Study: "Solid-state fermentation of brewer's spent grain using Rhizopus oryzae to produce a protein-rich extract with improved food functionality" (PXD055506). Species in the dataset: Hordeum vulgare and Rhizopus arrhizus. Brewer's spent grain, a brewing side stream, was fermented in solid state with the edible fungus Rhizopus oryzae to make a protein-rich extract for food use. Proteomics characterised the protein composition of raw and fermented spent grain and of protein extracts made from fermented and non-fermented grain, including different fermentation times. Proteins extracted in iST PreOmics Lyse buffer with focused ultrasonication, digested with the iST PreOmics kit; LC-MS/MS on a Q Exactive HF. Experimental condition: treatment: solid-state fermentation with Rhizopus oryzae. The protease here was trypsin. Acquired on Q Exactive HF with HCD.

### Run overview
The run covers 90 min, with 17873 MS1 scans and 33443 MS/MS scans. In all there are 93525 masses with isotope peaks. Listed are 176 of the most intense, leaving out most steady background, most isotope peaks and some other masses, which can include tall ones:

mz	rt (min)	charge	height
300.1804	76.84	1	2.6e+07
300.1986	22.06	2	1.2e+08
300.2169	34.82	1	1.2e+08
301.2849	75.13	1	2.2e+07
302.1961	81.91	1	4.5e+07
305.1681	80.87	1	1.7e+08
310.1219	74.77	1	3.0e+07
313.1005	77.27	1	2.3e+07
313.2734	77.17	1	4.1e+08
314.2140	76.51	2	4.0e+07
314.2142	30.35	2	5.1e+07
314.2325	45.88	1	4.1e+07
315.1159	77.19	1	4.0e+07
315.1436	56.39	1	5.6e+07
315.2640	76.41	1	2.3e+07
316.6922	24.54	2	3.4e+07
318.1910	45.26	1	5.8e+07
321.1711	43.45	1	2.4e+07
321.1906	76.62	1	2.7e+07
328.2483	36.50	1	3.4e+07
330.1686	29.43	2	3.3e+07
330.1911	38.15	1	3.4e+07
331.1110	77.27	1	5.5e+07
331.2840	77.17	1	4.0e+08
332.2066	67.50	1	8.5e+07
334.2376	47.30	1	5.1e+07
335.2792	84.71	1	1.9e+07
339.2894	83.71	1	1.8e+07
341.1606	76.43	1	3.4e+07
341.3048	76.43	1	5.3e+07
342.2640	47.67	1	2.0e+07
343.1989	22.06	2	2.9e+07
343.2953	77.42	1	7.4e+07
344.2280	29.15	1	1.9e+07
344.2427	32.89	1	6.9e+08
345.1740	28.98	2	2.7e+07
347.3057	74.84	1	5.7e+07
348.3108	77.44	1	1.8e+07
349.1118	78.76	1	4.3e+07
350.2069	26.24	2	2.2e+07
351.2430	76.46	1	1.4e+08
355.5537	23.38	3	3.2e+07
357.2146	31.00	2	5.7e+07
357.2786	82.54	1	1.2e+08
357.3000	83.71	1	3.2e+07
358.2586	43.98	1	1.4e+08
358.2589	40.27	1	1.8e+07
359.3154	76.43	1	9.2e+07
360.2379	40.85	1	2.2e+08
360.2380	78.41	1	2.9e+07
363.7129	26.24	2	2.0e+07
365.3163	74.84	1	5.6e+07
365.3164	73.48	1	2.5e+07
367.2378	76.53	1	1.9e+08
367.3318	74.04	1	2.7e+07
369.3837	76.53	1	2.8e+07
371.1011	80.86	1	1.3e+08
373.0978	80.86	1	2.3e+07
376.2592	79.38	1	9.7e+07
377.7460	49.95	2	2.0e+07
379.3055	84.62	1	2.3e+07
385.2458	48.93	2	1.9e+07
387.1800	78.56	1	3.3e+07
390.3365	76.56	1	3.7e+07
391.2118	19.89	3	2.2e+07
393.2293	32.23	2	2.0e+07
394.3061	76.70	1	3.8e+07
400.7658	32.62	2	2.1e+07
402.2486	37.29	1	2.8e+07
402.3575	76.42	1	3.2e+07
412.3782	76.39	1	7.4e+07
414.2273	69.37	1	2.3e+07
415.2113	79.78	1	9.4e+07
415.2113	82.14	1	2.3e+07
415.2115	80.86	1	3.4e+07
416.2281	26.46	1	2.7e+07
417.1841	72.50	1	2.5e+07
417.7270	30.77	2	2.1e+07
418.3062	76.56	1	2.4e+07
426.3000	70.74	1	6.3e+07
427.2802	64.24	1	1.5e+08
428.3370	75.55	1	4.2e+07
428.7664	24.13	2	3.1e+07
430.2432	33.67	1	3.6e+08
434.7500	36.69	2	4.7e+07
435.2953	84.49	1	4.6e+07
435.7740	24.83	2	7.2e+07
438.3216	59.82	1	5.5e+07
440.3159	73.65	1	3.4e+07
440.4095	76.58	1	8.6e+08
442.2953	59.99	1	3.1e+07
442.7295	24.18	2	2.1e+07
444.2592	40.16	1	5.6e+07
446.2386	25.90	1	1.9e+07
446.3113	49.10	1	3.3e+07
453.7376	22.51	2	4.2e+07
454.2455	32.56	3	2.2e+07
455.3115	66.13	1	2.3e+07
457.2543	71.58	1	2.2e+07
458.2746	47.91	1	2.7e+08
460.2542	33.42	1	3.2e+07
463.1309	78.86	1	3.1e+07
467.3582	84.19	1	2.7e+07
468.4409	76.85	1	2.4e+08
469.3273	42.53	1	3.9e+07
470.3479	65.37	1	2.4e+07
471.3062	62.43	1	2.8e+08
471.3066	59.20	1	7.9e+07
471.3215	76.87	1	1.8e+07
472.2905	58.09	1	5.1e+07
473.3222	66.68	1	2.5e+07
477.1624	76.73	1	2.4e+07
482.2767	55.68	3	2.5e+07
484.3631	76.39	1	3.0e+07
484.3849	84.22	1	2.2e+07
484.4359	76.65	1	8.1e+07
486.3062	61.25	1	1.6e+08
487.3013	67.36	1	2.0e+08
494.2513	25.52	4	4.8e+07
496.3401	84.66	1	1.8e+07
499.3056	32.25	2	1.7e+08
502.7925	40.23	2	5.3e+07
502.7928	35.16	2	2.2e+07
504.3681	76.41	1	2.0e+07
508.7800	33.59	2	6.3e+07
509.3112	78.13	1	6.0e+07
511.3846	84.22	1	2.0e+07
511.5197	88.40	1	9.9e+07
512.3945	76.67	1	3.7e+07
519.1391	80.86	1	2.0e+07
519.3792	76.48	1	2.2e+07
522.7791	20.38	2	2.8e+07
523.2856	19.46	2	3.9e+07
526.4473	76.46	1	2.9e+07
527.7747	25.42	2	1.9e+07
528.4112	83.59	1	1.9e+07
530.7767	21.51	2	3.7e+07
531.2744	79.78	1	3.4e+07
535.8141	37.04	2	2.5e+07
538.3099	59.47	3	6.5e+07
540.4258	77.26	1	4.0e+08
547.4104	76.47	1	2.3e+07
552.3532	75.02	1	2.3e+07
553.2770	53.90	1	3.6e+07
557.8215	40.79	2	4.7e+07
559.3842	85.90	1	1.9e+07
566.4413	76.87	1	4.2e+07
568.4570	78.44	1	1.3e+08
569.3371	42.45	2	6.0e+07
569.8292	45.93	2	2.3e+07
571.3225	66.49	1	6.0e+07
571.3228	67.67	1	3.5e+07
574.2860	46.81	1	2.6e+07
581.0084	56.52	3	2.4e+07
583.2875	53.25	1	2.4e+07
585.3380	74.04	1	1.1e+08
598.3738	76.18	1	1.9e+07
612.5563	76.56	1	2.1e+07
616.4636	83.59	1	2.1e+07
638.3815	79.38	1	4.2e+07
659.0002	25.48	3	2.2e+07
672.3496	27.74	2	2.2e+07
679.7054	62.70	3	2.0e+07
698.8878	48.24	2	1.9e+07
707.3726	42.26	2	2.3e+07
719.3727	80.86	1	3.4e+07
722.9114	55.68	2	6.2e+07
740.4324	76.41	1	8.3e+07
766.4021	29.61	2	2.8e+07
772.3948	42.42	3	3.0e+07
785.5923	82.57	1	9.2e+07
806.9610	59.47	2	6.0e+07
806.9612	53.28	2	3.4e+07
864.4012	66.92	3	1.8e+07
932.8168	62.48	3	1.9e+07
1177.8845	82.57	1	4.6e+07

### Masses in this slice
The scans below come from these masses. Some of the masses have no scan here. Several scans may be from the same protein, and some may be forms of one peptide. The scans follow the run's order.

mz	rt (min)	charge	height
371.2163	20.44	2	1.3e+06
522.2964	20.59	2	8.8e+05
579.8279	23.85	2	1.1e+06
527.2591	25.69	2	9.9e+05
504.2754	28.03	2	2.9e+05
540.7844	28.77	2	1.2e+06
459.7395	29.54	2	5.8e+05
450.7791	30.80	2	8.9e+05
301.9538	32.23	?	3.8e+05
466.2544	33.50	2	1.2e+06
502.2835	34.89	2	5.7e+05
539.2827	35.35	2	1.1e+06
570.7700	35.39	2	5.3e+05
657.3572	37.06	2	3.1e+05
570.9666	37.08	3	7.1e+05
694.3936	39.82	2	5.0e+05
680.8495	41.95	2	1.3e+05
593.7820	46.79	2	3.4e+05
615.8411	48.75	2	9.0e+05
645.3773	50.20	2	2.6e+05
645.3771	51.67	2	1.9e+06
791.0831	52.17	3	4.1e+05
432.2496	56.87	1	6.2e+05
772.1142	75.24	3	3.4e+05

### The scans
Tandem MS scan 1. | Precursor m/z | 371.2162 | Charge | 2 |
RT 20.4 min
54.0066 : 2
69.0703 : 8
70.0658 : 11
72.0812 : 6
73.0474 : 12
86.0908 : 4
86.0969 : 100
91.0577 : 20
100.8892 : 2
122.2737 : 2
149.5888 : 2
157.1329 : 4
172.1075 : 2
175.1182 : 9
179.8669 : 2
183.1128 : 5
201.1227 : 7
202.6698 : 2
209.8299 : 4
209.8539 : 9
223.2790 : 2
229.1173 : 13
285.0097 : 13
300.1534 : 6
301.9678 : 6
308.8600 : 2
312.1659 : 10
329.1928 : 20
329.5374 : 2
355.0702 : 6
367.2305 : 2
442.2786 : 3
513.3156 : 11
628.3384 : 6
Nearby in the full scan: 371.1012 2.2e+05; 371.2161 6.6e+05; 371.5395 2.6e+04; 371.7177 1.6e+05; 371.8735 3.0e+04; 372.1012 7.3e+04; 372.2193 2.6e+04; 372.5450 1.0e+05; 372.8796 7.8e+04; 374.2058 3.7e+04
Suggested sequence: IDAIPGR 98%
From: Cytochrome c oxidase subunit 2 (cox2, Q3T4D4, Rhizopus oryzae)
Ions assigned:
54.0066 : 2 (?)
69.0703 : 8 (?)
70.0658 : 11 (imm(P))
72.0812 : 6 (?)
73.0474 : 12 (?)
86.0908 : 4 (?)
86.0969 : 100 (imm(L/I))
91.0577 : 20 (?)
100.8892 : 2 (?)
122.2737 : 2 (?)
149.5888 : 2 (?)
157.1329 : 4 (?)
172.1075 : 2 (?)
175.1182 : 9 (y1)
179.8669 : 2 (?)
183.1128 : 5 (?)
201.1227 : 7 (a2)
202.6698 : 2 (?)
209.8299 : 4 (?)
209.8539 : 9 (?)
223.2790 : 2 (?)
229.1173 : 13 (b2)
285.0097 : 13 (?)
300.1534 : 6 (b3)
301.9678 : 6 (?)
308.8600 : 2 (?)
312.1659 : 10 (y3-NH3)
329.1928 : 20 (y3)
329.5374 : 2 (?)
355.0702 : 6 (?)
367.2305 : 2 (?)
442.2786 : 3 (y4)
513.3156 : 11 (y5)
628.3384 : 6 (y6)

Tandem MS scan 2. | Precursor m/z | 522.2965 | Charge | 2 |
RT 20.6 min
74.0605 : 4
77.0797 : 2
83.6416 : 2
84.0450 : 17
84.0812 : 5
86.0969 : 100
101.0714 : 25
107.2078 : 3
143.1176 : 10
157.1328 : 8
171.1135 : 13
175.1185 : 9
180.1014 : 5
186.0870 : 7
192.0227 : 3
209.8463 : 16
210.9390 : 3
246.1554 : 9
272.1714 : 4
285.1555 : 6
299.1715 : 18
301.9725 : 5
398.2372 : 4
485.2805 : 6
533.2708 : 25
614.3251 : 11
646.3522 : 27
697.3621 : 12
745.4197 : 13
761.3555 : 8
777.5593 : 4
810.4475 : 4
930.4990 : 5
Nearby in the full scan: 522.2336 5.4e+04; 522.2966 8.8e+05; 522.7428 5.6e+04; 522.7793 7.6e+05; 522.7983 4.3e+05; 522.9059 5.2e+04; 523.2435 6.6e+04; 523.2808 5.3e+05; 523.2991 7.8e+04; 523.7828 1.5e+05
Suggested sequence: IGQVIGTEAR 99%
From: Fibronectin type III-like domain-containing protein (LOC123402524, A0A8I6YXE3, Hordeum vulgare)
Ions assigned:
74.0605 : 4 (imm(T))
77.0797 : 2 (?)
83.6416 : 2 (?)
84.0450 : 17 (imm(E-H2O))
84.0812 : 5 (?)
86.0969 : 100 (imm(L/I))
101.0714 : 25 (imm(Q))
107.2078 : 3 (?)
143.1176 : 10 (a2)
157.1328 : 8 (?)
171.1135 : 13 (b2)
175.1185 : 9 (y1)
180.1014 : 5 (?)
186.0870 : 7 (int. GQ)
192.0227 : 3 (?)
209.8463 : 16 (?)
210.9390 : 3 (?)
246.1554 : 9 (y2)
272.1714 : 4 (?)
285.1555 : 6 (int. GQV)
299.1715 : 18 (b3)
301.9725 : 5 (?)
398.2372 : 4 (b4)
485.2805 : 6 (?)
533.2708 : 25 (y5)
614.3251 : 11 (?)
646.3522 : 27 (y6)
697.3621 : 12 (?)
745.4197 : 13 (y7)
761.3555 : 8 (?)
777.5593 : 4 (?)
810.4475 : 4 (?)
930.4990 : 5 (y9)

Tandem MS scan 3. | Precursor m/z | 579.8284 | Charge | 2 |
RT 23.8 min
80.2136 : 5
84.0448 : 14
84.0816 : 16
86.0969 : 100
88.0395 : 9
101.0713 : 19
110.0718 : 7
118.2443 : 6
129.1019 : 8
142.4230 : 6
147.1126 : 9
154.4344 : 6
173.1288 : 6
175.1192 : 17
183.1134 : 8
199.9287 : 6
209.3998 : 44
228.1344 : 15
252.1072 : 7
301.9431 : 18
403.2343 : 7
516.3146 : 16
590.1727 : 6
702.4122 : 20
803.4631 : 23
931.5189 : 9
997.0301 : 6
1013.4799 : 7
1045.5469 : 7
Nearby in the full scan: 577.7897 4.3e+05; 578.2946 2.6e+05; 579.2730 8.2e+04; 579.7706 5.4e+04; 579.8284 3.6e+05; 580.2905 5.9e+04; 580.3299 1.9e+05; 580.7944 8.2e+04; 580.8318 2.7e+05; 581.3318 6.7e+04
Suggested sequence: LNQTSVLVER 99%
From: Cytochrome c oxidase subunit 2 (cox2, Q3T4D4, Rhizopus oryzae)
Ions assigned:
80.2136 : 5 (?)
84.0448 : 14 (imm(E-H2O))
84.0816 : 16 (?)
86.0969 : 100 (imm(L/I))
88.0395 : 9 (?)
101.0713 : 19 (imm(Q))
110.0718 : 7 (?)
118.2443 : 6 (?)
129.1019 : 8 (?)
142.4230 : 6 (?)
147.1126 : 9 (?)
154.4344 : 6 (?)
173.1288 : 6 (?)
175.1192 : 17 (y1)
183.1134 : 8 (?)
199.9287 : 6 (?)
209.3998 : 44 (?)
228.1344 : 15 (b2)
252.1072 : 7 (?)
301.9431 : 18 (?)
403.2343 : 7 (y3)
516.3146 : 16 (y4)
590.1727 : 6 (?)
702.4122 : 20 (y6)
803.4631 : 23 (y7)
931.5189 : 9 (y8)
997.0301 : 6 (?)
1013.4799 : 7 (?)
1045.5469 : 7 (?)

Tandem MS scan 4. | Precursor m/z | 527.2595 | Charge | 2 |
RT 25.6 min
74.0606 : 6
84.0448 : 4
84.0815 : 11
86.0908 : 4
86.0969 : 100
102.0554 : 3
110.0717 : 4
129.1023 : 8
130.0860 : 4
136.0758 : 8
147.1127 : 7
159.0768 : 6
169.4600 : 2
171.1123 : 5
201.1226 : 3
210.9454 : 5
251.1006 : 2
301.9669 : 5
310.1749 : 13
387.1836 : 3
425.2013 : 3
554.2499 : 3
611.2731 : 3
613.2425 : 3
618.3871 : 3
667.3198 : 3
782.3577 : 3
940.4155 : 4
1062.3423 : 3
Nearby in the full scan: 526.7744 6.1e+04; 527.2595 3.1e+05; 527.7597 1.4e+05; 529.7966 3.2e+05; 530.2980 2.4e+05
Suggested sequence: IGTDIEDYK 99%
From: Predicted protein (LOC123444218, F2CPK7, Hordeum vulgare)
Ions assigned:
74.0606 : 6 (imm(T))
84.0448 : 4 (imm(E-H2O))
84.0815 : 11 (imm(K-NH3))
86.0908 : 4 (?)
86.0969 : 100 (imm(L/I))
102.0554 : 3 (imm(E))
110.0717 : 4 (?)
129.1023 : 8 (y1-H2O)
130.0860 : 4 (y1-NH3)
136.0758 : 8 (imm(Y))
147.1127 : 7 (y1)
159.0768 : 6 (int. GT)
169.4600 : 2 (?)
171.1123 : 5 (b2)
201.1226 : 3 (?)
210.9454 : 5 (?)
251.1006 : 2 (?)
301.9669 : 5 (?)
310.1749 : 13 (y2)
387.1836 : 3 (b4)
425.2013 : 3 (y3)
554.2499 : 3 (y4)
611.2731 : 3 (?)
613.2425 : 3 (?)
618.3871 : 3 (?)
667.3198 : 3 (y5)
782.3577 : 3 (y6)
940.4155 : 4 (y8)
1062.3423 : 3 (?)

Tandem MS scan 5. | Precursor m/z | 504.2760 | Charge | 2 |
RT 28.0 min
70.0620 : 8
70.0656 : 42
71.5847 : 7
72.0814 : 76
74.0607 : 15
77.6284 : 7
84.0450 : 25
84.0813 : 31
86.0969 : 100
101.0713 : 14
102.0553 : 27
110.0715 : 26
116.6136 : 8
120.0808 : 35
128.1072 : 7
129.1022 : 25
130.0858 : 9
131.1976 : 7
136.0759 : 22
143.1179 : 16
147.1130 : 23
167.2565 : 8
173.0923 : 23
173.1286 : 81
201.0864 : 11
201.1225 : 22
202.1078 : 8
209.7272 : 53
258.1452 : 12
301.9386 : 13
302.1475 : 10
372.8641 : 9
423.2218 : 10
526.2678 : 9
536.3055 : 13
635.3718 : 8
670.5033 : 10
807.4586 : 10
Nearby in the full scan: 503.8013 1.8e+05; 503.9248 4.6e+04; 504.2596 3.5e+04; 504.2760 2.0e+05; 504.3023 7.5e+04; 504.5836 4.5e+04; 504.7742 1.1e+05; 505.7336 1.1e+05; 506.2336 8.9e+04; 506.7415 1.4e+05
Suggested sequence: AETAVLFEK 99%
From: alanine--glyoxylate transaminase (LOC123449571, F2D6C1, Hordeum vulgare)
Ions assigned:
70.0620 : 8 (?)
70.0656 : 42 (?)
71.5847 : 7 (?)
72.0814 : 76 (imm(V))
74.0607 : 15 (imm(T))
77.6284 : 7 (?)
84.0450 : 25 (imm(E-H2O))
84.0813 : 31 (imm(K-NH3))
86.0969 : 100 (imm(L/I))
101.0713 : 14 (?)
102.0553 : 27 (imm(E))
110.0715 : 26 (?)
116.6136 : 8 (?)
120.0808 : 35 (imm(F))
128.1072 : 7 (?)
129.1022 : 25 (y1-H2O)
130.0858 : 9 (y1-NH3)
131.1976 : 7 (?)
136.0759 : 22 (?)
143.1179 : 16 (?)
147.1130 : 23 (y1)
167.2565 : 8 (?)
173.0923 : 23 (a2)
173.1286 : 81 (?)
201.0864 : 11 (b2)
201.1225 : 22 (?)
202.1078 : 8 (?)
209.7272 : 53 (?)
258.1452 : 12 (y2-H2O)
301.9386 : 13 (?)
302.1475 : 10 (?)
372.8641 : 9 (?)
423.2218 : 10 (y3)
526.2678 : 9 (?)
536.3055 : 13 (y4)
635.3718 : 8 (y5)
670.5033 : 10 (?)
807.4586 : 10 (y7)

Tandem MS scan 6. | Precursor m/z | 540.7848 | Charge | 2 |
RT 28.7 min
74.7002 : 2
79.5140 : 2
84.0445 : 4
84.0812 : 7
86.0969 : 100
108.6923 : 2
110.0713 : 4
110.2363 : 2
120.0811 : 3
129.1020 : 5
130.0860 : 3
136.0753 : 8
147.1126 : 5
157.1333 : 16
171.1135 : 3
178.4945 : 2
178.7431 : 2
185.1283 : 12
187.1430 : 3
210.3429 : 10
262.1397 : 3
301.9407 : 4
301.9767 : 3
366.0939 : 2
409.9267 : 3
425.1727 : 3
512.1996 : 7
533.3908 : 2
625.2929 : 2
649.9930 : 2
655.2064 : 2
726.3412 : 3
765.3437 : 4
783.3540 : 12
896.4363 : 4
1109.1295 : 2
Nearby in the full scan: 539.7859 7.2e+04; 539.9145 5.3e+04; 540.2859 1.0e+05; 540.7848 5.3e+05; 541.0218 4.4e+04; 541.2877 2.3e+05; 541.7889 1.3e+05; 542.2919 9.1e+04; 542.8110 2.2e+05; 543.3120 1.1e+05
Suggested sequence: LAIGTLSM[+31.9898]DK 90%
From: Predicted protein (F2E457, Hordeum vulgare)
Ions assigned:
74.7002 : 2 (?)
79.5140 : 2 (?)
84.0445 : 4 (?)
84.0812 : 7 (imm(K-NH3))
86.0969 : 100 (imm(L/I))
108.6923 : 2 (?)
110.0713 : 4 (?)
110.2363 : 2 (?)
120.0811 : 3 (?)
129.1020 : 5 (y1-H2O)
130.0860 : 3 (y1-NH3)
136.0753 : 8 (?)
147.1126 : 5 (y1)
157.1333 : 16 (a2)
171.1135 : 3 (int. IG)
178.4945 : 2 (?)
178.7431 : 2 (?)
185.1283 : 12 (b2)
187.1430 : 3 (?)
210.3429 : 10 (?)
262.1397 : 3 (y2)
301.9407 : 4 (?)
301.9767 : 3 (?)
366.0939 : 2 (int. SM[+31.9898]D)
409.9267 : 3 (?)
425.1727 : 3 (y3)
512.1996 : 7 (y4)
533.3908 : 2 (?)
625.2929 : 2 (y5)
649.9930 : 2 (?)
655.2064 : 2 (?)
726.3412 : 3 (y6)
765.3437 : 4 (y7-H2O)
783.3540 : 12 (y7)
896.4363 : 4 (y8)
1109.1295 : 2 (?)

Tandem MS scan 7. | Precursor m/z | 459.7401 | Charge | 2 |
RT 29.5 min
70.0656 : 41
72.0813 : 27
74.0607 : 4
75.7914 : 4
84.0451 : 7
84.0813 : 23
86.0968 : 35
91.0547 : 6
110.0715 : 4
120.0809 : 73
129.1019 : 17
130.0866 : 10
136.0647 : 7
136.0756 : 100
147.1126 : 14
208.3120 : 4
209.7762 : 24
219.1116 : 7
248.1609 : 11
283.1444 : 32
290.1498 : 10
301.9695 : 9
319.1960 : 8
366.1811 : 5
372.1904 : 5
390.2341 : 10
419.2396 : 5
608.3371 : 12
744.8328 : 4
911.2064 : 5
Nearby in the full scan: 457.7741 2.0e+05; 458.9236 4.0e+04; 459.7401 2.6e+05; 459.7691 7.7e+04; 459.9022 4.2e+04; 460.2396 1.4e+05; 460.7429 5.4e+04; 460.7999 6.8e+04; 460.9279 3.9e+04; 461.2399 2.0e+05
Suggested sequence: YFFAAATK 99%
From: hydroperoxide dehydratase (LOC123449257, F2CWX3, Hordeum vulgare)
Ions assigned:
70.0656 : 41 (?)
72.0813 : 27 (?)
74.0607 : 4 (imm(T))
75.7914 : 4 (?)
84.0451 : 7 (?)
84.0813 : 23 (imm(K-NH3))
86.0968 : 35 (?)
91.0547 : 6 (?)
110.0715 : 4 (?)
120.0809 : 73 (imm(F))
129.1019 : 17 (y1-H2O)
130.0866 : 10 (y1-NH3)
136.0647 : 7 (?)
136.0756 : 100 (imm(Y))
147.1126 : 14 (y1)
208.3120 : 4 (?)
209.7762 : 24 (?)
219.1116 : 7 (int. FA)
248.1609 : 11 (y2)
283.1444 : 32 (a2)
290.1498 : 10 (int. FAA)
301.9695 : 9 (?)
319.1960 : 8 (y3)
366.1811 : 5 (int. FFA)
372.1904 : 5 (?)
390.2341 : 10 (y4)
419.2396 : 5 (?)
608.3371 : 12 (y6)
744.8328 : 4 (?)
911.2064 : 5 (?)

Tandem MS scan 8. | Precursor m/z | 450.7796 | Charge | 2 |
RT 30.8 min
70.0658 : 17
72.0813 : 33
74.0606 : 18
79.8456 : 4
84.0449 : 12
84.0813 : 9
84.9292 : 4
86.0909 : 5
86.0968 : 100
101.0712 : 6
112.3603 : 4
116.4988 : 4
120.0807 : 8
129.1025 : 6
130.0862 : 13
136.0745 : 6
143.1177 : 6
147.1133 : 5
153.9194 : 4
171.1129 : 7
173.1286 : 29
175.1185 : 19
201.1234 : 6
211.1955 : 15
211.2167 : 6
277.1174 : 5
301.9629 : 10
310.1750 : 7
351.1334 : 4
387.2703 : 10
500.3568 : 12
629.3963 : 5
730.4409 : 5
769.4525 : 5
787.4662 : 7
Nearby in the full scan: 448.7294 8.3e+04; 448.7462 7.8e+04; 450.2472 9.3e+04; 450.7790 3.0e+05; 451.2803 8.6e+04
Suggested sequence: LGTELVLR 99%
From: soluble epoxide hydrolase (F2EIH2, Hordeum vulgare)
Ions assigned:
70.0658 : 17 (?)
72.0813 : 33 (imm(V))
74.0606 : 18 (imm(T))
79.8456 : 4 (?)
84.0449 : 12 (imm(E-H2O))
84.0813 : 9 (?)
84.9292 : 4 (?)
86.0909 : 5 (?)
86.0968 : 100 (imm(L/I))
101.0712 : 6 (?)
112.3603 : 4 (?)
116.4988 : 4 (?)
120.0807 : 8 (?)
129.1025 : 6 (?)
130.0862 : 13 (?)
136.0745 : 6 (?)
143.1177 : 6 (a2)
147.1133 : 5 (?)
153.9194 : 4 (?)
171.1129 : 7 (b2)
173.1286 : 29 (?)
175.1185 : 19 (y1)
201.1234 : 6 (?)
211.1955 : 15 (?)
211.2167 : 6 (?)
277.1174 : 5 (?)
301.9629 : 10 (?)
310.1750 : 7 (?)
351.1334 : 4 (?)
387.2703 : 10 (y3)
500.3568 : 12 (y4)
629.3963 : 5 (y5)
730.4409 : 5 (y6)
769.4525 : 5 (y7-H2O)
787.4662 : 7 (y7)

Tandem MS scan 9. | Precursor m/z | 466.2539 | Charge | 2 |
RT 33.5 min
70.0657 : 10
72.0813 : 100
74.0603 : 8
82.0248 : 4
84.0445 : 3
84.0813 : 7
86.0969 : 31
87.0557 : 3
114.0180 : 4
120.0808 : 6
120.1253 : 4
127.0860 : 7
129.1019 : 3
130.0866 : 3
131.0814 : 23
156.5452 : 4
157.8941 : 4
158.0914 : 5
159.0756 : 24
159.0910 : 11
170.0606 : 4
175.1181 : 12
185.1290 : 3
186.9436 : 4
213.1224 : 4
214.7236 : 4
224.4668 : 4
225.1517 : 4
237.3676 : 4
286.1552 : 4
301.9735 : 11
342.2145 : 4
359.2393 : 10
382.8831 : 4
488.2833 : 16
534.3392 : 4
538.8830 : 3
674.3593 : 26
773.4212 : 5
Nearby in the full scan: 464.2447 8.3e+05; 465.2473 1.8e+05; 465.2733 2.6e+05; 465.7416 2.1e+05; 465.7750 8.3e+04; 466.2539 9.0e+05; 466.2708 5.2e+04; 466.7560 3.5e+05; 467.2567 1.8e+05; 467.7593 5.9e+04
Suggested sequence: SAVWEALR 98%
From: hydroperoxide dehydratase (LOC123449257, F2CWX3, Hordeum vulgare)
Ions assigned:
70.0657 : 10 (?)
72.0813 : 100 (imm(V))
74.0603 : 8 (?)
82.0248 : 4 (?)
84.0445 : 3 (imm(E-H2O))
84.0813 : 7 (?)
86.0969 : 31 (imm(L/I))
87.0557 : 3 (?)
114.0180 : 4 (?)
120.0808 : 6 (?)
120.1253 : 4 (?)
127.0860 : 7 (?)
129.1019 : 3 (?)
130.0866 : 3 (?)
131.0814 : 23 (a2)
156.5452 : 4 (?)
157.8941 : 4 (?)
158.0914 : 5 (y1-NH3)
159.0756 : 24 (b2)
159.0910 : 11 (imm(W))
170.0606 : 4 (?)
175.1181 : 12 (y1)
185.1290 : 3 (int. AL)
186.9436 : 4 (?)
213.1224 : 4 (?)
214.7236 : 4 (?)
224.4668 : 4 (?)
225.1517 : 4 (?)
237.3676 : 4 (?)
286.1552 : 4 (int. VW)
301.9735 : 11 (?)
342.2145 : 4 (y3-NH3)
359.2393 : 10 (y3)
382.8831 : 4 (?)
488.2833 : 16 (y4)
534.3392 : 4 (?)
538.8830 : 3 (?)
674.3593 : 26 (y5)
773.4212 : 5 (y6)

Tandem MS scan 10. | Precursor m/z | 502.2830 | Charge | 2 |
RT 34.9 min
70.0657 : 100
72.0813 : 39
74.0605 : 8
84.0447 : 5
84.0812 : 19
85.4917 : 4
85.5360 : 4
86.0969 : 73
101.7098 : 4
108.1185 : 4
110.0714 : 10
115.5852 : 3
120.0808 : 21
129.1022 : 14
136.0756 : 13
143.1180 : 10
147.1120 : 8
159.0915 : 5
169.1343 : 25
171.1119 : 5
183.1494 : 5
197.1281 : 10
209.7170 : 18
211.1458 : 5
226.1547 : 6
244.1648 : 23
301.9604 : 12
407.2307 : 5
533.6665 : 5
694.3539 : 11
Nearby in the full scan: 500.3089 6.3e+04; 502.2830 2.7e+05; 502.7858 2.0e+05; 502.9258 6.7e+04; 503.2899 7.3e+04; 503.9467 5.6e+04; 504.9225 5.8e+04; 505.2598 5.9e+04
Suggested sequence: LPVTWYPK 98%
From: Fibronectin type III-like domain-containing protein (LOC123402524, A0A8I6YXE3, Hordeum vulgare)
Ions assigned:
70.0657 : 100 (imm(P))
72.0813 : 39 (imm(V))
74.0605 : 8 (imm(T))
84.0447 : 5 (?)
84.0812 : 19 (imm(K-NH3))
85.4917 : 4 (?)
85.5360 : 4 (?)
86.0969 : 73 (imm(L/I))
101.7098 : 4 (?)
108.1185 : 4 (?)
110.0714 : 10 (?)
115.5852 : 3 (?)
120.0808 : 21 (?)
129.1022 : 14 (y1-H2O)
136.0756 : 13 (imm(Y))
143.1180 : 10 (?)
147.1120 : 8 (y1)
159.0915 : 5 (imm(W))
169.1343 : 25 (int. PV-CO)
171.1119 : 5 (?)
183.1494 : 5 (a2)
197.1281 : 10 (int. PV)
209.7170 : 18 (?)
211.1458 : 5 (b2)
226.1547 : 6 (y2-H2O)
244.1648 : 23 (y2)
301.9604 : 12 (?)
407.2307 : 5 (y3)
533.6665 : 5 (?)
694.3539 : 11 (y5)

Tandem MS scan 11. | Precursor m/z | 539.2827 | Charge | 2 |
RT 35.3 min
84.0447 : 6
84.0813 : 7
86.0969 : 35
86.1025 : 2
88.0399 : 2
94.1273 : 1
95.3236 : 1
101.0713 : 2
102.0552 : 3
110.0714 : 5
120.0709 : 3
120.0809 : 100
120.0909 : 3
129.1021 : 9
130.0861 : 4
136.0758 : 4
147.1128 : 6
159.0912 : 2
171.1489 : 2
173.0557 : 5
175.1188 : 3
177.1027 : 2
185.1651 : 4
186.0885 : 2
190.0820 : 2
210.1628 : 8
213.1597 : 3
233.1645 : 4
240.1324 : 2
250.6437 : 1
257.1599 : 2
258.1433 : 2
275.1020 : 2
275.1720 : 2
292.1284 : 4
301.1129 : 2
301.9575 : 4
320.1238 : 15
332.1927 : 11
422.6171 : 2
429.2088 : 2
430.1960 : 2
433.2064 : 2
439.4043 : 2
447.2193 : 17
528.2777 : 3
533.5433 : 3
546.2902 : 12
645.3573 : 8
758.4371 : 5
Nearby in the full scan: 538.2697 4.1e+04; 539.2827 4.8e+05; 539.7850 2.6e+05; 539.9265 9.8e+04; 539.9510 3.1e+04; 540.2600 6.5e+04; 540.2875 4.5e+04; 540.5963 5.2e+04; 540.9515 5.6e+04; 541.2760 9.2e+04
Suggested sequence: DGFLVVN[+0.9840]GQK 99%
From: Glyceraldehyde-3-phosphate dehydrogenase (G6F51_007927, A0A9P7C929, Rhizopus oryzae)
Ions assigned:
84.0447 : 6 (imm(Q-NH3))
84.0813 : 7 (imm(K-NH3))
86.0969 : 35 (imm(L/I))
86.1025 : 2 (?)
88.0399 : 2 (a1)
94.1273 : 1 (?)
95.3236 : 1 (?)
101.0713 : 2 (imm(Q))
102.0552 : 3 (?)
110.0714 : 5 (?)
120.0709 : 3 (?)
120.0809 : 100 (imm(F))
120.0909 : 3 (?)
129.1021 : 9 (y1-H2O)
130.0861 : 4 (y1-NH3)
136.0758 : 4 (?)
147.1128 : 6 (y1)
159.0912 : 2 (?)
171.1489 : 2 (?)
173.0557 : 5 (b2)
175.1188 : 3 (?)
177.1027 : 2 (?)
185.1651 : 4 (int. LV-CO)
186.0885 : 2 (int. GQ)
190.0820 : 2 (?)
210.1628 : 8 (?)
213.1597 : 3 (int. LV)
233.1645 : 4 (?)
240.1324 : 2 (?)
250.6437 : 1 (?)
257.1599 : 2 (y2-H2O)
258.1433 : 2 (y2-NH3)
275.1020 : 2 (?)
275.1720 : 2 (y2)
292.1284 : 4 (a3)
301.1129 : 2 (int. N[+0.9840]GQ)
301.9575 : 4 (?)
320.1238 : 15 (b3)
332.1927 : 11 (y3)
422.6171 : 2 (?)
429.2088 : 2 (y4-H2O)
430.1960 : 2 (y4-NH3)
433.2064 : 2 (b4)
439.4043 : 2 (?)
447.2193 : 17 (y4)
528.2777 : 3 (?)
533.5433 : 3 (?)
546.2902 : 12 (y5)
645.3573 : 8 (y6)
758.4371 : 5 (y7)

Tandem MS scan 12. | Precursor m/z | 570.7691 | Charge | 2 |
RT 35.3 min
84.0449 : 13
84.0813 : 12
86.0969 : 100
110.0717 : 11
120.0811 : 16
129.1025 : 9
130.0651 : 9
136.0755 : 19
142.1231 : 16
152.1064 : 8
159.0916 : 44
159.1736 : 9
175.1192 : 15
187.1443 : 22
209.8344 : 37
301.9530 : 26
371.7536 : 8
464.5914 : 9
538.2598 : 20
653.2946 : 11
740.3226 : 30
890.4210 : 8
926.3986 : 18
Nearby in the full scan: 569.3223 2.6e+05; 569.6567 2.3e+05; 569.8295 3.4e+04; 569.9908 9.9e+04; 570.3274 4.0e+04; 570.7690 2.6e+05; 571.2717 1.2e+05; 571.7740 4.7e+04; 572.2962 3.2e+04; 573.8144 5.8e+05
Suggested sequence: LTWSDSFER 99%
From: 2-oxoglutarate dehydrogenase, mitochondrial (G6F64_008476, A0A9P7BPZ6, Rhizopus oryzae)
Ions assigned:
84.0449 : 13 (imm(E-H2O))
84.0813 : 12 (?)
86.0969 : 100 (imm(L/I))
110.0717 : 11 (?)
120.0811 : 16 (imm(F))
129.1025 : 9 (?)
130.0651 : 9 (?)
136.0755 : 19 (?)
142.1231 : 16 (?)
152.1064 : 8 (?)
159.0916 : 44 (imm(W))
159.1736 : 9 (?)
175.1192 : 15 (y1)
187.1443 : 22 (a2)
209.8344 : 37 (?)
301.9530 : 26 (?)
371.7536 : 8 (?)
464.5914 : 9 (?)
538.2598 : 20 (y4)
653.2946 : 11 (y5)
740.3226 : 30 (y6)
890.4210 : 8 (?)
926.3986 : 18 (y7)

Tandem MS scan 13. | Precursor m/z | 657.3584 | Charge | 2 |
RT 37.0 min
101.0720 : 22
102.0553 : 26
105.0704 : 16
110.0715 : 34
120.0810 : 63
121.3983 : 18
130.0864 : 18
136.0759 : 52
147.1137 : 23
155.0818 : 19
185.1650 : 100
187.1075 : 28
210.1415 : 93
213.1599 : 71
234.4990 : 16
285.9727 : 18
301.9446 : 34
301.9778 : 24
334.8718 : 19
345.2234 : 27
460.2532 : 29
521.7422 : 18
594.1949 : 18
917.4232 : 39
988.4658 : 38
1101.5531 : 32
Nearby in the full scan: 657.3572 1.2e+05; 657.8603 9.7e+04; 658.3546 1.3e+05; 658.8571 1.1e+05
Suggested sequence: VILADVQDDLGR 45%; else VIIADVQDDLGR 45%
I/L variants: identical fragment masses.
From: Predicted protein (F2D5H0, Hordeum vulgare)
Ions assigned under the best match:
101.0720 : 22 (imm(Q))
102.0553 : 26 (?)
105.0704 : 16 (?)
110.0715 : 34 (?)
120.0810 : 63 (?)
121.3983 : 18 (?)
130.0864 : 18 (?)
136.0759 : 52 (?)
147.1137 : 23 (?)
155.0818 : 19 (?)
185.1650 : 100 (a2)
187.1075 : 28 (?)
210.1415 : 93 (?)
213.1599 : 71 (b2)
234.4990 : 16 (?)
285.9727 : 18 (?)
301.9446 : 34 (?)
301.9778 : 24 (?)
334.8718 : 19 (?)
345.2234 : 27 (y3)
460.2532 : 29 (y4)
521.7422 : 18 (?)
594.1949 : 18 (?)
917.4232 : 39 (y8)
988.4658 : 38 (y9)
1101.5531 : 32 (y10)

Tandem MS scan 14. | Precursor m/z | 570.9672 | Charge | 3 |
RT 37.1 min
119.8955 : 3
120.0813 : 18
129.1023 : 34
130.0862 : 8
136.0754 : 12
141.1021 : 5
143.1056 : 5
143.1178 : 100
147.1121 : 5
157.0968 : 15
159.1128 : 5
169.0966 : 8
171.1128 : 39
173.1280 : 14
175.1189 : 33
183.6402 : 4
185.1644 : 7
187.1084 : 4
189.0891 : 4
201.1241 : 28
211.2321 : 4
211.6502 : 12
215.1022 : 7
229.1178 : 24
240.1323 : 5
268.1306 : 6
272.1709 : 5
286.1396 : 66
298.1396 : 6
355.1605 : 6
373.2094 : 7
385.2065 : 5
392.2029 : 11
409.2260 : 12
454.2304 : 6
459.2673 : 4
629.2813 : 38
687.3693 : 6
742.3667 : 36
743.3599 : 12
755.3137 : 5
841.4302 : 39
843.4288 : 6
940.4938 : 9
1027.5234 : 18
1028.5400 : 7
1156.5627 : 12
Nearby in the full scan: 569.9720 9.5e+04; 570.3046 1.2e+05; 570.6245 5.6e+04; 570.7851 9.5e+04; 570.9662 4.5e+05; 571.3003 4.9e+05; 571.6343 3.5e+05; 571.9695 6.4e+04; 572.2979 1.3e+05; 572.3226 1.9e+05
Suggested sequence: AVDLGVESVVIGM[+31.9898]PHR 90%
From: 2-oxoglutarate dehydrogenase, mitochondrial (G6F64_008476, A0A9P7BPZ6, Rhizopus oryzae)
Ions assigned:
119.8955 : 3 (?)
120.0813 : 18 (?)
129.1023 : 34 (int. GV-CO)
130.0862 : 8 (?)
136.0754 : 12 (?)
141.1021 : 5 (?)
143.1056 : 5 (?)
143.1178 : 100 (a2)
147.1121 : 5 (?)
157.0968 : 15 (int. GV)
159.1128 : 5 (int. SV-CO)
169.0966 : 8 (int. SV-H2O)
171.1128 : 39 (b2)
173.1280 : 14 (?)
175.1189 : 33 (y1)
183.6402 : 4 (?)
185.1644 : 7 (?)
187.1084 : 4 (int. SV)
189.0891 : 4 (?)
201.1241 : 28 (int. DL-CO)
211.2321 : 4 (?)
211.6502 : 12 (?)
215.1022 : 7 (int. VD)
229.1178 : 24 (int. DL)
240.1323 : 5 (?)
268.1306 : 6 (b3-H2O)
272.1709 : 5 (?)
286.1396 : 66 (b3)
298.1396 : 6 (?)
355.1605 : 6 (?)
373.2094 : 7 (?)
385.2065 : 5 (int. VDLG)
392.2029 : 11 (y3-NH3)
409.2260 : 12 (y3)
454.2304 : 6 (?)
459.2673 : 4 (?)
629.2813 : 38 (y5)
687.3693 : 6 (?)
742.3667 : 36 (y6)
743.3599 : 12 (?)
755.3137 : 5 (?)
841.4302 : 39 (y7)
843.4288 : 6 (?)
940.4938 : 9 (y8)
1027.5234 : 18 (y9)
1028.5400 : 7 (?)
1156.5627 : 12 (y10)

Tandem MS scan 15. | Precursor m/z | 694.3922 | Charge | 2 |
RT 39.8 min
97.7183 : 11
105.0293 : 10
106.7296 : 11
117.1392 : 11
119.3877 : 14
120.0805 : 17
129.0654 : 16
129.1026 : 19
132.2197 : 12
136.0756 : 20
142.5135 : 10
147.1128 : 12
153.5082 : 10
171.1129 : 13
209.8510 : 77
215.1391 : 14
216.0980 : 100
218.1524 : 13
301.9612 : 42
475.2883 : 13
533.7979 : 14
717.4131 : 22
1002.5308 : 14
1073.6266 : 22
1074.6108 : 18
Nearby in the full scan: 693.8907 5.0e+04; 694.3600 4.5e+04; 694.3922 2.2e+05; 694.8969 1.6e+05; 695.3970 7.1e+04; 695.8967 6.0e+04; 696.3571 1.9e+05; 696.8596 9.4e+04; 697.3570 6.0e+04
Suggested sequence: TNVGSVLLESGLAK 90%
From: Ribonuclease (LOC123447219, A0A8I7B6P8, Hordeum vulgare)
Ions assigned:
97.7183 : 11 (?)
105.0293 : 10 (?)
106.7296 : 11 (?)
117.1392 : 11 (?)
119.3877 : 14 (?)
120.0805 : 17 (?)
129.0654 : 16 (?)
129.1026 : 19 (y1-H2O)
132.2197 : 12 (?)
136.0756 : 20 (?)
142.5135 : 10 (?)
147.1128 : 12 (y1)
153.5082 : 10 (?)
171.1129 : 13 (?)
209.8510 : 77 (?)
215.1391 : 14 (?)
216.0980 : 100 (b2)
218.1524 : 13 (y2)
301.9612 : 42 (?)
475.2883 : 13 (y5)
533.7979 : 14 (?)
717.4131 : 22 (y7)
1002.5308 : 14 (?)
1073.6266 : 22 (y11)
1074.6108 : 18 (?)

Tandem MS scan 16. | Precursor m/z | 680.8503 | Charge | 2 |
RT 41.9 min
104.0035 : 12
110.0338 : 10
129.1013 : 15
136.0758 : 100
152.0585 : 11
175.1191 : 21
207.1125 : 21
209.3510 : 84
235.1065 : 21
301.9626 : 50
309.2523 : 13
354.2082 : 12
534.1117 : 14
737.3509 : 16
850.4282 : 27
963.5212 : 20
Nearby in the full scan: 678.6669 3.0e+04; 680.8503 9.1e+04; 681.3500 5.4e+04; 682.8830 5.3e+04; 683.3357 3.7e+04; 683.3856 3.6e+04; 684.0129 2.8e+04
Suggested sequence: AYYLLNEATFR 95%
From: Lipid droplet-associated perilipin protein (G6F51_008460, A0A9P6Y6Y9, Rhizopus oryzae)
Ions assigned:
104.0035 : 12 (?)
110.0338 : 10 (?)
129.1013 : 15 (?)
136.0758 : 100 (imm(Y))
152.0585 : 11 (?)
175.1191 : 21 (y1)
207.1125 : 21 (a2)
209.3510 : 84 (?)
235.1065 : 21 (b2)
301.9626 : 50 (?)
309.2523 : 13 (?)
354.2082 : 12 (?)
534.1117 : 14 (?)
737.3509 : 16 (y6)
850.4282 : 27 (y7)
963.5212 : 20 (y8)

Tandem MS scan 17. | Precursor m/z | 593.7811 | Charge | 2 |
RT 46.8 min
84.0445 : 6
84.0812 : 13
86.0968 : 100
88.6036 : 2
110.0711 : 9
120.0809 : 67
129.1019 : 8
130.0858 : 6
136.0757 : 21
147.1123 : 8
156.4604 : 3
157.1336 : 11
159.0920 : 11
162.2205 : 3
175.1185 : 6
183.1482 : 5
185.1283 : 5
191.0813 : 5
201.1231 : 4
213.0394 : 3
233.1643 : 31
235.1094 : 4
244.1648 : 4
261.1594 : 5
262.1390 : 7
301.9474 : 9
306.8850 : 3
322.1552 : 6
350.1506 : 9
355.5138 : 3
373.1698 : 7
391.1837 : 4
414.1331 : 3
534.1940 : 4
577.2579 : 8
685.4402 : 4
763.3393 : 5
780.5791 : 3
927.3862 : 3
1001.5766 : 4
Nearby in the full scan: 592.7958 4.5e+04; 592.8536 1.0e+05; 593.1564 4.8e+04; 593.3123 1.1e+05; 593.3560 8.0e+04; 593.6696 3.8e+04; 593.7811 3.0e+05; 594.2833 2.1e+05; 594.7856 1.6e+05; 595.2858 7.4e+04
Suggested sequence: FIYWWEDK 99%
From: Predicted protein (LOC123411149, F2CWH1, Hordeum vulgare)
Ions assigned:
84.0445 : 6 (imm(E-H2O))
84.0812 : 13 (imm(K-NH3))
86.0968 : 100 (imm(L/I))
88.6036 : 2 (?)
110.0711 : 9 (?)
120.0809 : 67 (imm(F))
129.1019 : 8 (y1-H2O)
130.0858 : 6 (y1-NH3)
136.0757 : 21 (imm(Y))
147.1123 : 8 (y1)
156.4604 : 3 (?)
157.1336 : 11 (?)
159.0920 : 11 (imm(W))
162.2205 : 3 (?)
175.1185 : 6 (?)
183.1482 : 5 (?)
185.1283 : 5 (?)
191.0813 : 5 (?)
201.1231 : 4 (?)
213.0394 : 3 (?)
233.1643 : 31 (a2)
235.1094 : 4 (?)
244.1648 : 4 (?)
261.1594 : 5 (b2)
262.1390 : 7 (y2)
301.9474 : 9 (?)
306.8850 : 3 (?)
322.1552 : 6 (int. YW-CO)
350.1506 : 9 (int. YW)
355.5138 : 3 (?)
373.1698 : 7 (y3-H2O)
391.1837 : 4 (y3)
414.1331 : 3 (?)
534.1940 : 4 (?)
577.2579 : 8 (y4)
685.4402 : 4 (?)
763.3393 : 5 (y5)
780.5791 : 3 (?)
927.3862 : 3 (?)
1001.5766 : 4 (?)

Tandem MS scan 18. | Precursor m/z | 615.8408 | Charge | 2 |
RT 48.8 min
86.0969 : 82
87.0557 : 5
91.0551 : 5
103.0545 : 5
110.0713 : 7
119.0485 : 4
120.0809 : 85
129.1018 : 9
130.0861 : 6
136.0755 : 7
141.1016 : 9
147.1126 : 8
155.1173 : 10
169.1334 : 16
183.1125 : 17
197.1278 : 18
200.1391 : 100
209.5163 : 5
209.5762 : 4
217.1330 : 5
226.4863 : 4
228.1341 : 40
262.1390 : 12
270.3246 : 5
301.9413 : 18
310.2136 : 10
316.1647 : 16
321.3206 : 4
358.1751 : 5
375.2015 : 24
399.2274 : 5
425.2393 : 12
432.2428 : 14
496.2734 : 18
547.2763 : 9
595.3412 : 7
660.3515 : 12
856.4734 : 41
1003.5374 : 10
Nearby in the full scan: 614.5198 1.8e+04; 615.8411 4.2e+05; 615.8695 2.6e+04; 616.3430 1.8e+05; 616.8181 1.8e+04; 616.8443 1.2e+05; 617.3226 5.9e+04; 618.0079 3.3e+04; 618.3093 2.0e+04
Suggested sequence: NLFPVLDAVDK 99%
From: ketol-acid reductoisomerase (NADP(+)) (G6F64_006512, A0A9P7BRH1, Rhizopus oryzae)
Ions assigned:
86.0969 : 82 (imm(L/I))
87.0557 : 5 (a1)
91.0551 : 5 (?)
103.0545 : 5 (?)
110.0713 : 7 (?)
119.0485 : 4 (?)
120.0809 : 85 (imm(F))
129.1018 : 9 (y1-H2O)
130.0861 : 6 (y1-NH3)
136.0755 : 7 (?)
141.1016 : 9 (?)
147.1126 : 8 (y1)
155.1173 : 10 (?)
169.1334 : 16 (int. PV-CO)
183.1125 : 17 (?)
197.1278 : 18 (int. PV)
200.1391 : 100 (a2)
209.5163 : 5 (?)
209.5762 : 4 (?)
217.1330 : 5 (?)
226.4863 : 4 (?)
228.1341 : 40 (b2)
262.1390 : 12 (y2)
270.3246 : 5 (?)
301.9413 : 18 (?)
310.2136 : 10 (int. PVL)
316.1647 : 16 (?)
321.3206 : 4 (?)
358.1751 : 5 (b3-NH3)
375.2015 : 24 (b3)
399.2274 : 5 (?)
425.2393 : 12 (int. PVLD)
432.2428 : 14 (y4)
496.2734 : 18 (int. PVLDA)
547.2763 : 9 (y5)
595.3412 : 7 (int. PVLDAV)
660.3515 : 12 (y6)
856.4734 : 41 (y8)
1003.5374 : 10 (y9)

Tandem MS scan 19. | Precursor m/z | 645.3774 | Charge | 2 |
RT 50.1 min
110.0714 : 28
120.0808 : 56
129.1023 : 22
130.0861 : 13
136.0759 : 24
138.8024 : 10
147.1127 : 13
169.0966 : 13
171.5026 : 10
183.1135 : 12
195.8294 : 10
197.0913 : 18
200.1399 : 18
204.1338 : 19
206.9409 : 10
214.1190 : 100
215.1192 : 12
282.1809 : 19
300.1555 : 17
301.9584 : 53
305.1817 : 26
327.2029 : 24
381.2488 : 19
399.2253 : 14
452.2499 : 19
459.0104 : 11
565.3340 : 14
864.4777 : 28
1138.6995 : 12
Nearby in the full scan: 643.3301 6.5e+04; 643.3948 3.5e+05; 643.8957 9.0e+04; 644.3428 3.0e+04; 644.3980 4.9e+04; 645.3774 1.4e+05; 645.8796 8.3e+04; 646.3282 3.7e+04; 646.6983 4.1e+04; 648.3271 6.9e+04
Suggested sequence: VNLVAIDIFTGK 99%
From: Scaffold protein Tuba (G6F64_007922, A0A9P6X6H1, Rhizopus oryzae)
Ions assigned:
110.0714 : 28 (?)
120.0808 : 56 (imm(F))
129.1023 : 22 (y1-H2O)
130.0861 : 13 (y1-NH3)
136.0759 : 24 (?)
138.8024 : 10 (?)
147.1127 : 13 (y1)
169.0966 : 13 (?)
171.5026 : 10 (?)
183.1135 : 12 (?)
195.8294 : 10 (?)
197.0913 : 18 (b2-NH3)
200.1399 : 18 (?)
204.1338 : 19 (y2)
206.9409 : 10 (?)
214.1190 : 100 (b2)
215.1192 : 12 (?)
282.1809 : 19 (?)
300.1555 : 17 (int. AID)
301.9584 : 53 (?)
305.1817 : 26 (y3)
327.2029 : 24 (b3)
381.2488 : 19 (?)
399.2253 : 14 (int. VAID)
452.2499 : 19 (y4)
459.0104 : 11 (?)
565.3340 : 14 (y5)
864.4777 : 28 (y8)
1138.6995 : 12 (?)

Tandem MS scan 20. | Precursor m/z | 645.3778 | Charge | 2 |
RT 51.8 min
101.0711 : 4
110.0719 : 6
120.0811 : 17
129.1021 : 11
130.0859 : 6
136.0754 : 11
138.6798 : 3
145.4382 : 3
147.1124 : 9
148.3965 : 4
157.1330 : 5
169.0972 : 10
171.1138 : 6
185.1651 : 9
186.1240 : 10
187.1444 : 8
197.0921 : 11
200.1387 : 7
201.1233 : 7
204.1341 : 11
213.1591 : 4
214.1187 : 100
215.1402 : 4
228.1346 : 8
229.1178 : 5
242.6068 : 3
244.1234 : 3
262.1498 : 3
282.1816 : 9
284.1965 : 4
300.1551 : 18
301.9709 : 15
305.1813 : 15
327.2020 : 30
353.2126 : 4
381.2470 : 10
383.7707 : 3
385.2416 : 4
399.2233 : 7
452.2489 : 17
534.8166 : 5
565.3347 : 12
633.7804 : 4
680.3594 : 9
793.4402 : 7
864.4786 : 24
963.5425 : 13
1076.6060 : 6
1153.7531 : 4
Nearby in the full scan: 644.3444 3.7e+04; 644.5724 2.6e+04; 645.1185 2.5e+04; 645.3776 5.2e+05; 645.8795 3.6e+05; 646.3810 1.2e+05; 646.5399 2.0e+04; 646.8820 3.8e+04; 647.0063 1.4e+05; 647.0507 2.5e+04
Same precursor as scan 19, but 2 min later. Shared peaks include scan 19's b2, b3, y1, y2, y3, y4, y5 and y8.
Suggested sequence: VNLVAIDIFTGK 99%
From: Scaffold protein Tuba (G6F64_007922, A0A9P6X6H1, Rhizopus oryzae)
Ions assigned:
101.0711 : 4 (?)
110.0719 : 6 (?)
120.0811 : 17 (imm(F))
129.1021 : 11 (y1-H2O)
130.0859 : 6 (y1-NH3)
136.0754 : 11 (?)
138.6798 : 3 (?)
145.4382 : 3 (?)
147.1124 : 9 (y1)
148.3965 : 4 (?)
157.1330 : 5 (?)
169.0972 : 10 (?)
171.1138 : 6 (int. VA)
185.1651 : 9 (int. LV-CO)
186.1240 : 10 (a2)
187.1444 : 8 (?)
197.0921 : 11 (b2-NH3)
200.1387 : 7 (int. NL-CO)
201.1233 : 7 (int. ID-CO)
204.1341 : 11 (y2)
213.1591 : 4 (int. LV)
214.1187 : 100 (b2)
215.1402 : 4 (?)
228.1346 : 8 (int. NL)
229.1178 : 5 (int. ID)
242.6068 : 3 (?)
244.1234 : 3 (?)
262.1498 : 3 (?)
282.1816 : 9 (?)
284.1965 : 4 (int. LVA)
300.1551 : 18 (int. AID)
301.9709 : 15 (?)
305.1813 : 15 (y3)
327.2020 : 30 (b3)
353.2126 : 4 (?)
381.2470 : 10 (?)
383.7707 : 3 (?)
385.2416 : 4 (?)
399.2233 : 7 (int. VAID)
452.2489 : 17 (y4)
534.8166 : 5 (?)
565.3347 : 12 (y5)
633.7804 : 4 (?)
680.3594 : 9 (y6)
793.4402 : 7 (y7)
864.4786 : 24 (y8)
963.5425 : 13 (y9)
1076.6060 : 6 (?)
1153.7531 : 4 (?)

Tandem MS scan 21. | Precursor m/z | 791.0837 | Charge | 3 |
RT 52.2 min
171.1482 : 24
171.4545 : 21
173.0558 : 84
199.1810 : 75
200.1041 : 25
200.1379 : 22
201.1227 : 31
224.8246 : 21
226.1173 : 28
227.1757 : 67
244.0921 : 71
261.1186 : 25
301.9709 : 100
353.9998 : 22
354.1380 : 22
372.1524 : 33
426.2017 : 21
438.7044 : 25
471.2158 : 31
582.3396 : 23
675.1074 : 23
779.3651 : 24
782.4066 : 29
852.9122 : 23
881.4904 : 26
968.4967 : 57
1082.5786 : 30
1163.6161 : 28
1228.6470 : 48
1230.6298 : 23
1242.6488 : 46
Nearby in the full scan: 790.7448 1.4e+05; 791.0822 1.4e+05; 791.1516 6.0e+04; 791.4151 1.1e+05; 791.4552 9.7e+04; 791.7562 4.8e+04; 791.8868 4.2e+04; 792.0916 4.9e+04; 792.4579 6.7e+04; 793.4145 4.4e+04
Suggested sequence: DGAQVVVESTGVFLSVEAAGGHLK selected as M+1 90%
From: Glyceraldehyde-3-phosphate dehydrogenase (G6F51_007927, A0A9P7C929, Rhizopus oryzae)
Ions assigned:
171.1482 : 24 (?)
171.4545 : 21 (?)
173.0558 : 84 (b2)
199.1810 : 75 (?)
200.1041 : 25 (int. AAG)
200.1379 : 22 (?)
201.1227 : 31 (?)
224.8246 : 21 (?)
226.1173 : 28 (?)
227.1757 : 67 (?)
244.0921 : 71 (b3)
261.1186 : 25 (?)
301.9709 : 100 (?)
353.9998 : 22 (?)
354.1380 : 22 (b4-H2O)
372.1524 : 33 (b4)
426.2017 : 21 (?)
438.7044 : 25 (?)
471.2158 : 31 (b5)
582.3396 : 23 (y6)
675.1074 : 23 (?)
779.3651 : 24 (?)
782.4066 : 29 (y8)
852.9122 : 23 (?)
881.4904 : 26 (y9)
968.4967 : 57 (y10)
1082.5786 : 30 (?)
1163.6161 : 28 (?)
1228.6470 : 48 (y12)
1230.6298 : 23 (?)
1242.6488 : 46 (?)

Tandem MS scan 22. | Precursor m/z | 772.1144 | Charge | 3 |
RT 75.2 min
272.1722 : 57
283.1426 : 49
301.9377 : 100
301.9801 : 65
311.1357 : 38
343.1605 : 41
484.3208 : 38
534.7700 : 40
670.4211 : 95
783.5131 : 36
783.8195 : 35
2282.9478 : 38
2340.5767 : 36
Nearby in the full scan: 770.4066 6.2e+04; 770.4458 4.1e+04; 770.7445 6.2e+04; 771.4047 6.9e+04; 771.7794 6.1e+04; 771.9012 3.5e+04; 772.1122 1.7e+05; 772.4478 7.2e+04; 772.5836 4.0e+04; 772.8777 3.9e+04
Suggested sequence: FYLAEQPLLLNDLLSVLVPR selected as M+1 90%
From: Clathrin heavy chain (G6F51_008024, A0A9P7C8F6, Rhizopus oryzae)
Ions assigned:
272.1722 : 57 (y2)
283.1426 : 49 (a2)
301.9377 : 100 (?)
301.9801 : 65 (?)
311.1357 : 38 (b2)
343.1605 : 41 (int. LND)
484.3208 : 38 (y4)
534.7700 : 40 (?)
670.4211 : 95 (y6)
783.5131 : 36 (y7)
783.8195 : 35 (?)
2282.9478 : 38 (?)
2340.5767 : 36 (?)

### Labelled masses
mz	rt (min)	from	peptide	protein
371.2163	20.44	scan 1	IDAIPGR	cox2
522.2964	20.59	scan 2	IGQVIGTEAR	Fibronectin type III-like domain-containing protein (A0A8I6YXE3)
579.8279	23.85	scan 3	LNQTSVLVER	cox2
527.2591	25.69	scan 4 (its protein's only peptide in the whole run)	IGTDIEDYK	Predicted protein (F2CPK7) (rests on one peptide)
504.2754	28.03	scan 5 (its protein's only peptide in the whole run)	AETAVLFEK	alanine--glyoxylate transaminase (F2D6C1) (rests on one peptide)
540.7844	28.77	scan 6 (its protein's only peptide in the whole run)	LAIGTLSM[+31.9898]DK	Predicted protein (F2E457) (rests on one peptide)
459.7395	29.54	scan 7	YFFAAATK	hydroperoxide dehydratase (F2CWX3)
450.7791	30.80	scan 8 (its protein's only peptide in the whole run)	LGTELVLR	soluble epoxide hydrolase (F2EIH2) (rests on one peptide)
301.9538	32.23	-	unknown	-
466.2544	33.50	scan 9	SAVWEALR	hydroperoxide dehydratase (F2CWX3)
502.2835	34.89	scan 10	LPVTWYPK	Fibronectin type III-like domain-containing protein (A0A8I6YXE3)
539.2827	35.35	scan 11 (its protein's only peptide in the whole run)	DGFLVVN[+0.9840]GQK	Glyceraldehyde-3-phosphate dehydrogenase (A0A9P7C929) (rests on one peptide)
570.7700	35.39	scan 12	LTWSDSFER	2-oxoglutarate dehydrogenase, mitochondrial (A0A9P7BPZ6)
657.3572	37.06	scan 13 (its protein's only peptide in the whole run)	VILADVQDDLGR (I or L uncertain)	Predicted protein (F2D5H0) (rests on one peptide)
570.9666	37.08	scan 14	AVDLGVESVVIGM[+31.9898]PHR	2-oxoglutarate dehydrogenase, mitochondrial (A0A9P7BPZ6)
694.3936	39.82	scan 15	TNVGSVLLESGLAK	Ribonuclease (A0A8I7B6P8)
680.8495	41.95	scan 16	AYYLLNEATFR	Lipid droplet-associated perilipin protein (A0A9P6Y6Y9)
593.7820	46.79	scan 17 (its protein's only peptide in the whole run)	FIYWWEDK	Predicted protein (F2CWH1) (rests on one peptide)
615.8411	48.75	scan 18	NLFPVLDAVDK	ketol-acid reductoisomerase (NADP(+)) (A0A9P7BRH1)
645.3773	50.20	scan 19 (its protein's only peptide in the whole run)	VNLVAIDIFTGK	Scaffold protein Tuba (A0A9P6X6H1) (rests on one peptide)
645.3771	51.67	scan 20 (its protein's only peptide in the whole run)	VNLVAIDIFTGK	Scaffold protein Tuba (A0A9P6X6H1) (rests on one peptide)
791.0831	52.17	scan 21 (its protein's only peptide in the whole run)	DGAQVVVESTGVFLSVEAAGGHLK selected as M+1	Glyceraldehyde-3-phosphate dehydrogenase (A0A9P7C929) (rests on one peptide)
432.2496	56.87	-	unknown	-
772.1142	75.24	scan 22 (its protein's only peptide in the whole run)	FYLAEQPLLLNDLLSVLVPR selected as M+1	Clathrin heavy chain (A0A9P7C8F6) (rests on one peptide)

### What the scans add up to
- Scans 1 and 3: 2 peptides of Cytochrome c oxidase subunit 2 (cox2, Q3T4D4, Rhizopus oryzae). These scans cover residues 200-216 of its 255 residues.
- Scans 2 and 10: 2 peptides of Fibronectin type III-like domain-containing protein (LOC123402524, A0A8I6YXE3, Hordeum vulgare). These scans cover residues 133-142 and 583-590 of its 777 residues.
- Scans 7 and 9: 2 peptides of hydroperoxide dehydratase (LOC123449257, F2CWX3, Hordeum vulgare). These scans cover residues 250-257 and 338-345 of its 487 residues.
- Scans 11 and 21: 2 peptides of Glyceraldehyde-3-phosphate dehydrogenase (G6F51_007927, A0A9P7C929, Rhizopus oryzae). These scans cover residues 62-71 and 88-111 of its 333 residues.
- Scans 12 and 14: 2 peptides of 2-oxoglutarate dehydrogenase, mitochondrial (G6F64_008476, A0A9P7BPZ6, Rhizopus oryzae). These scans cover residues 256-264 and 295-310 of its 1014 residues.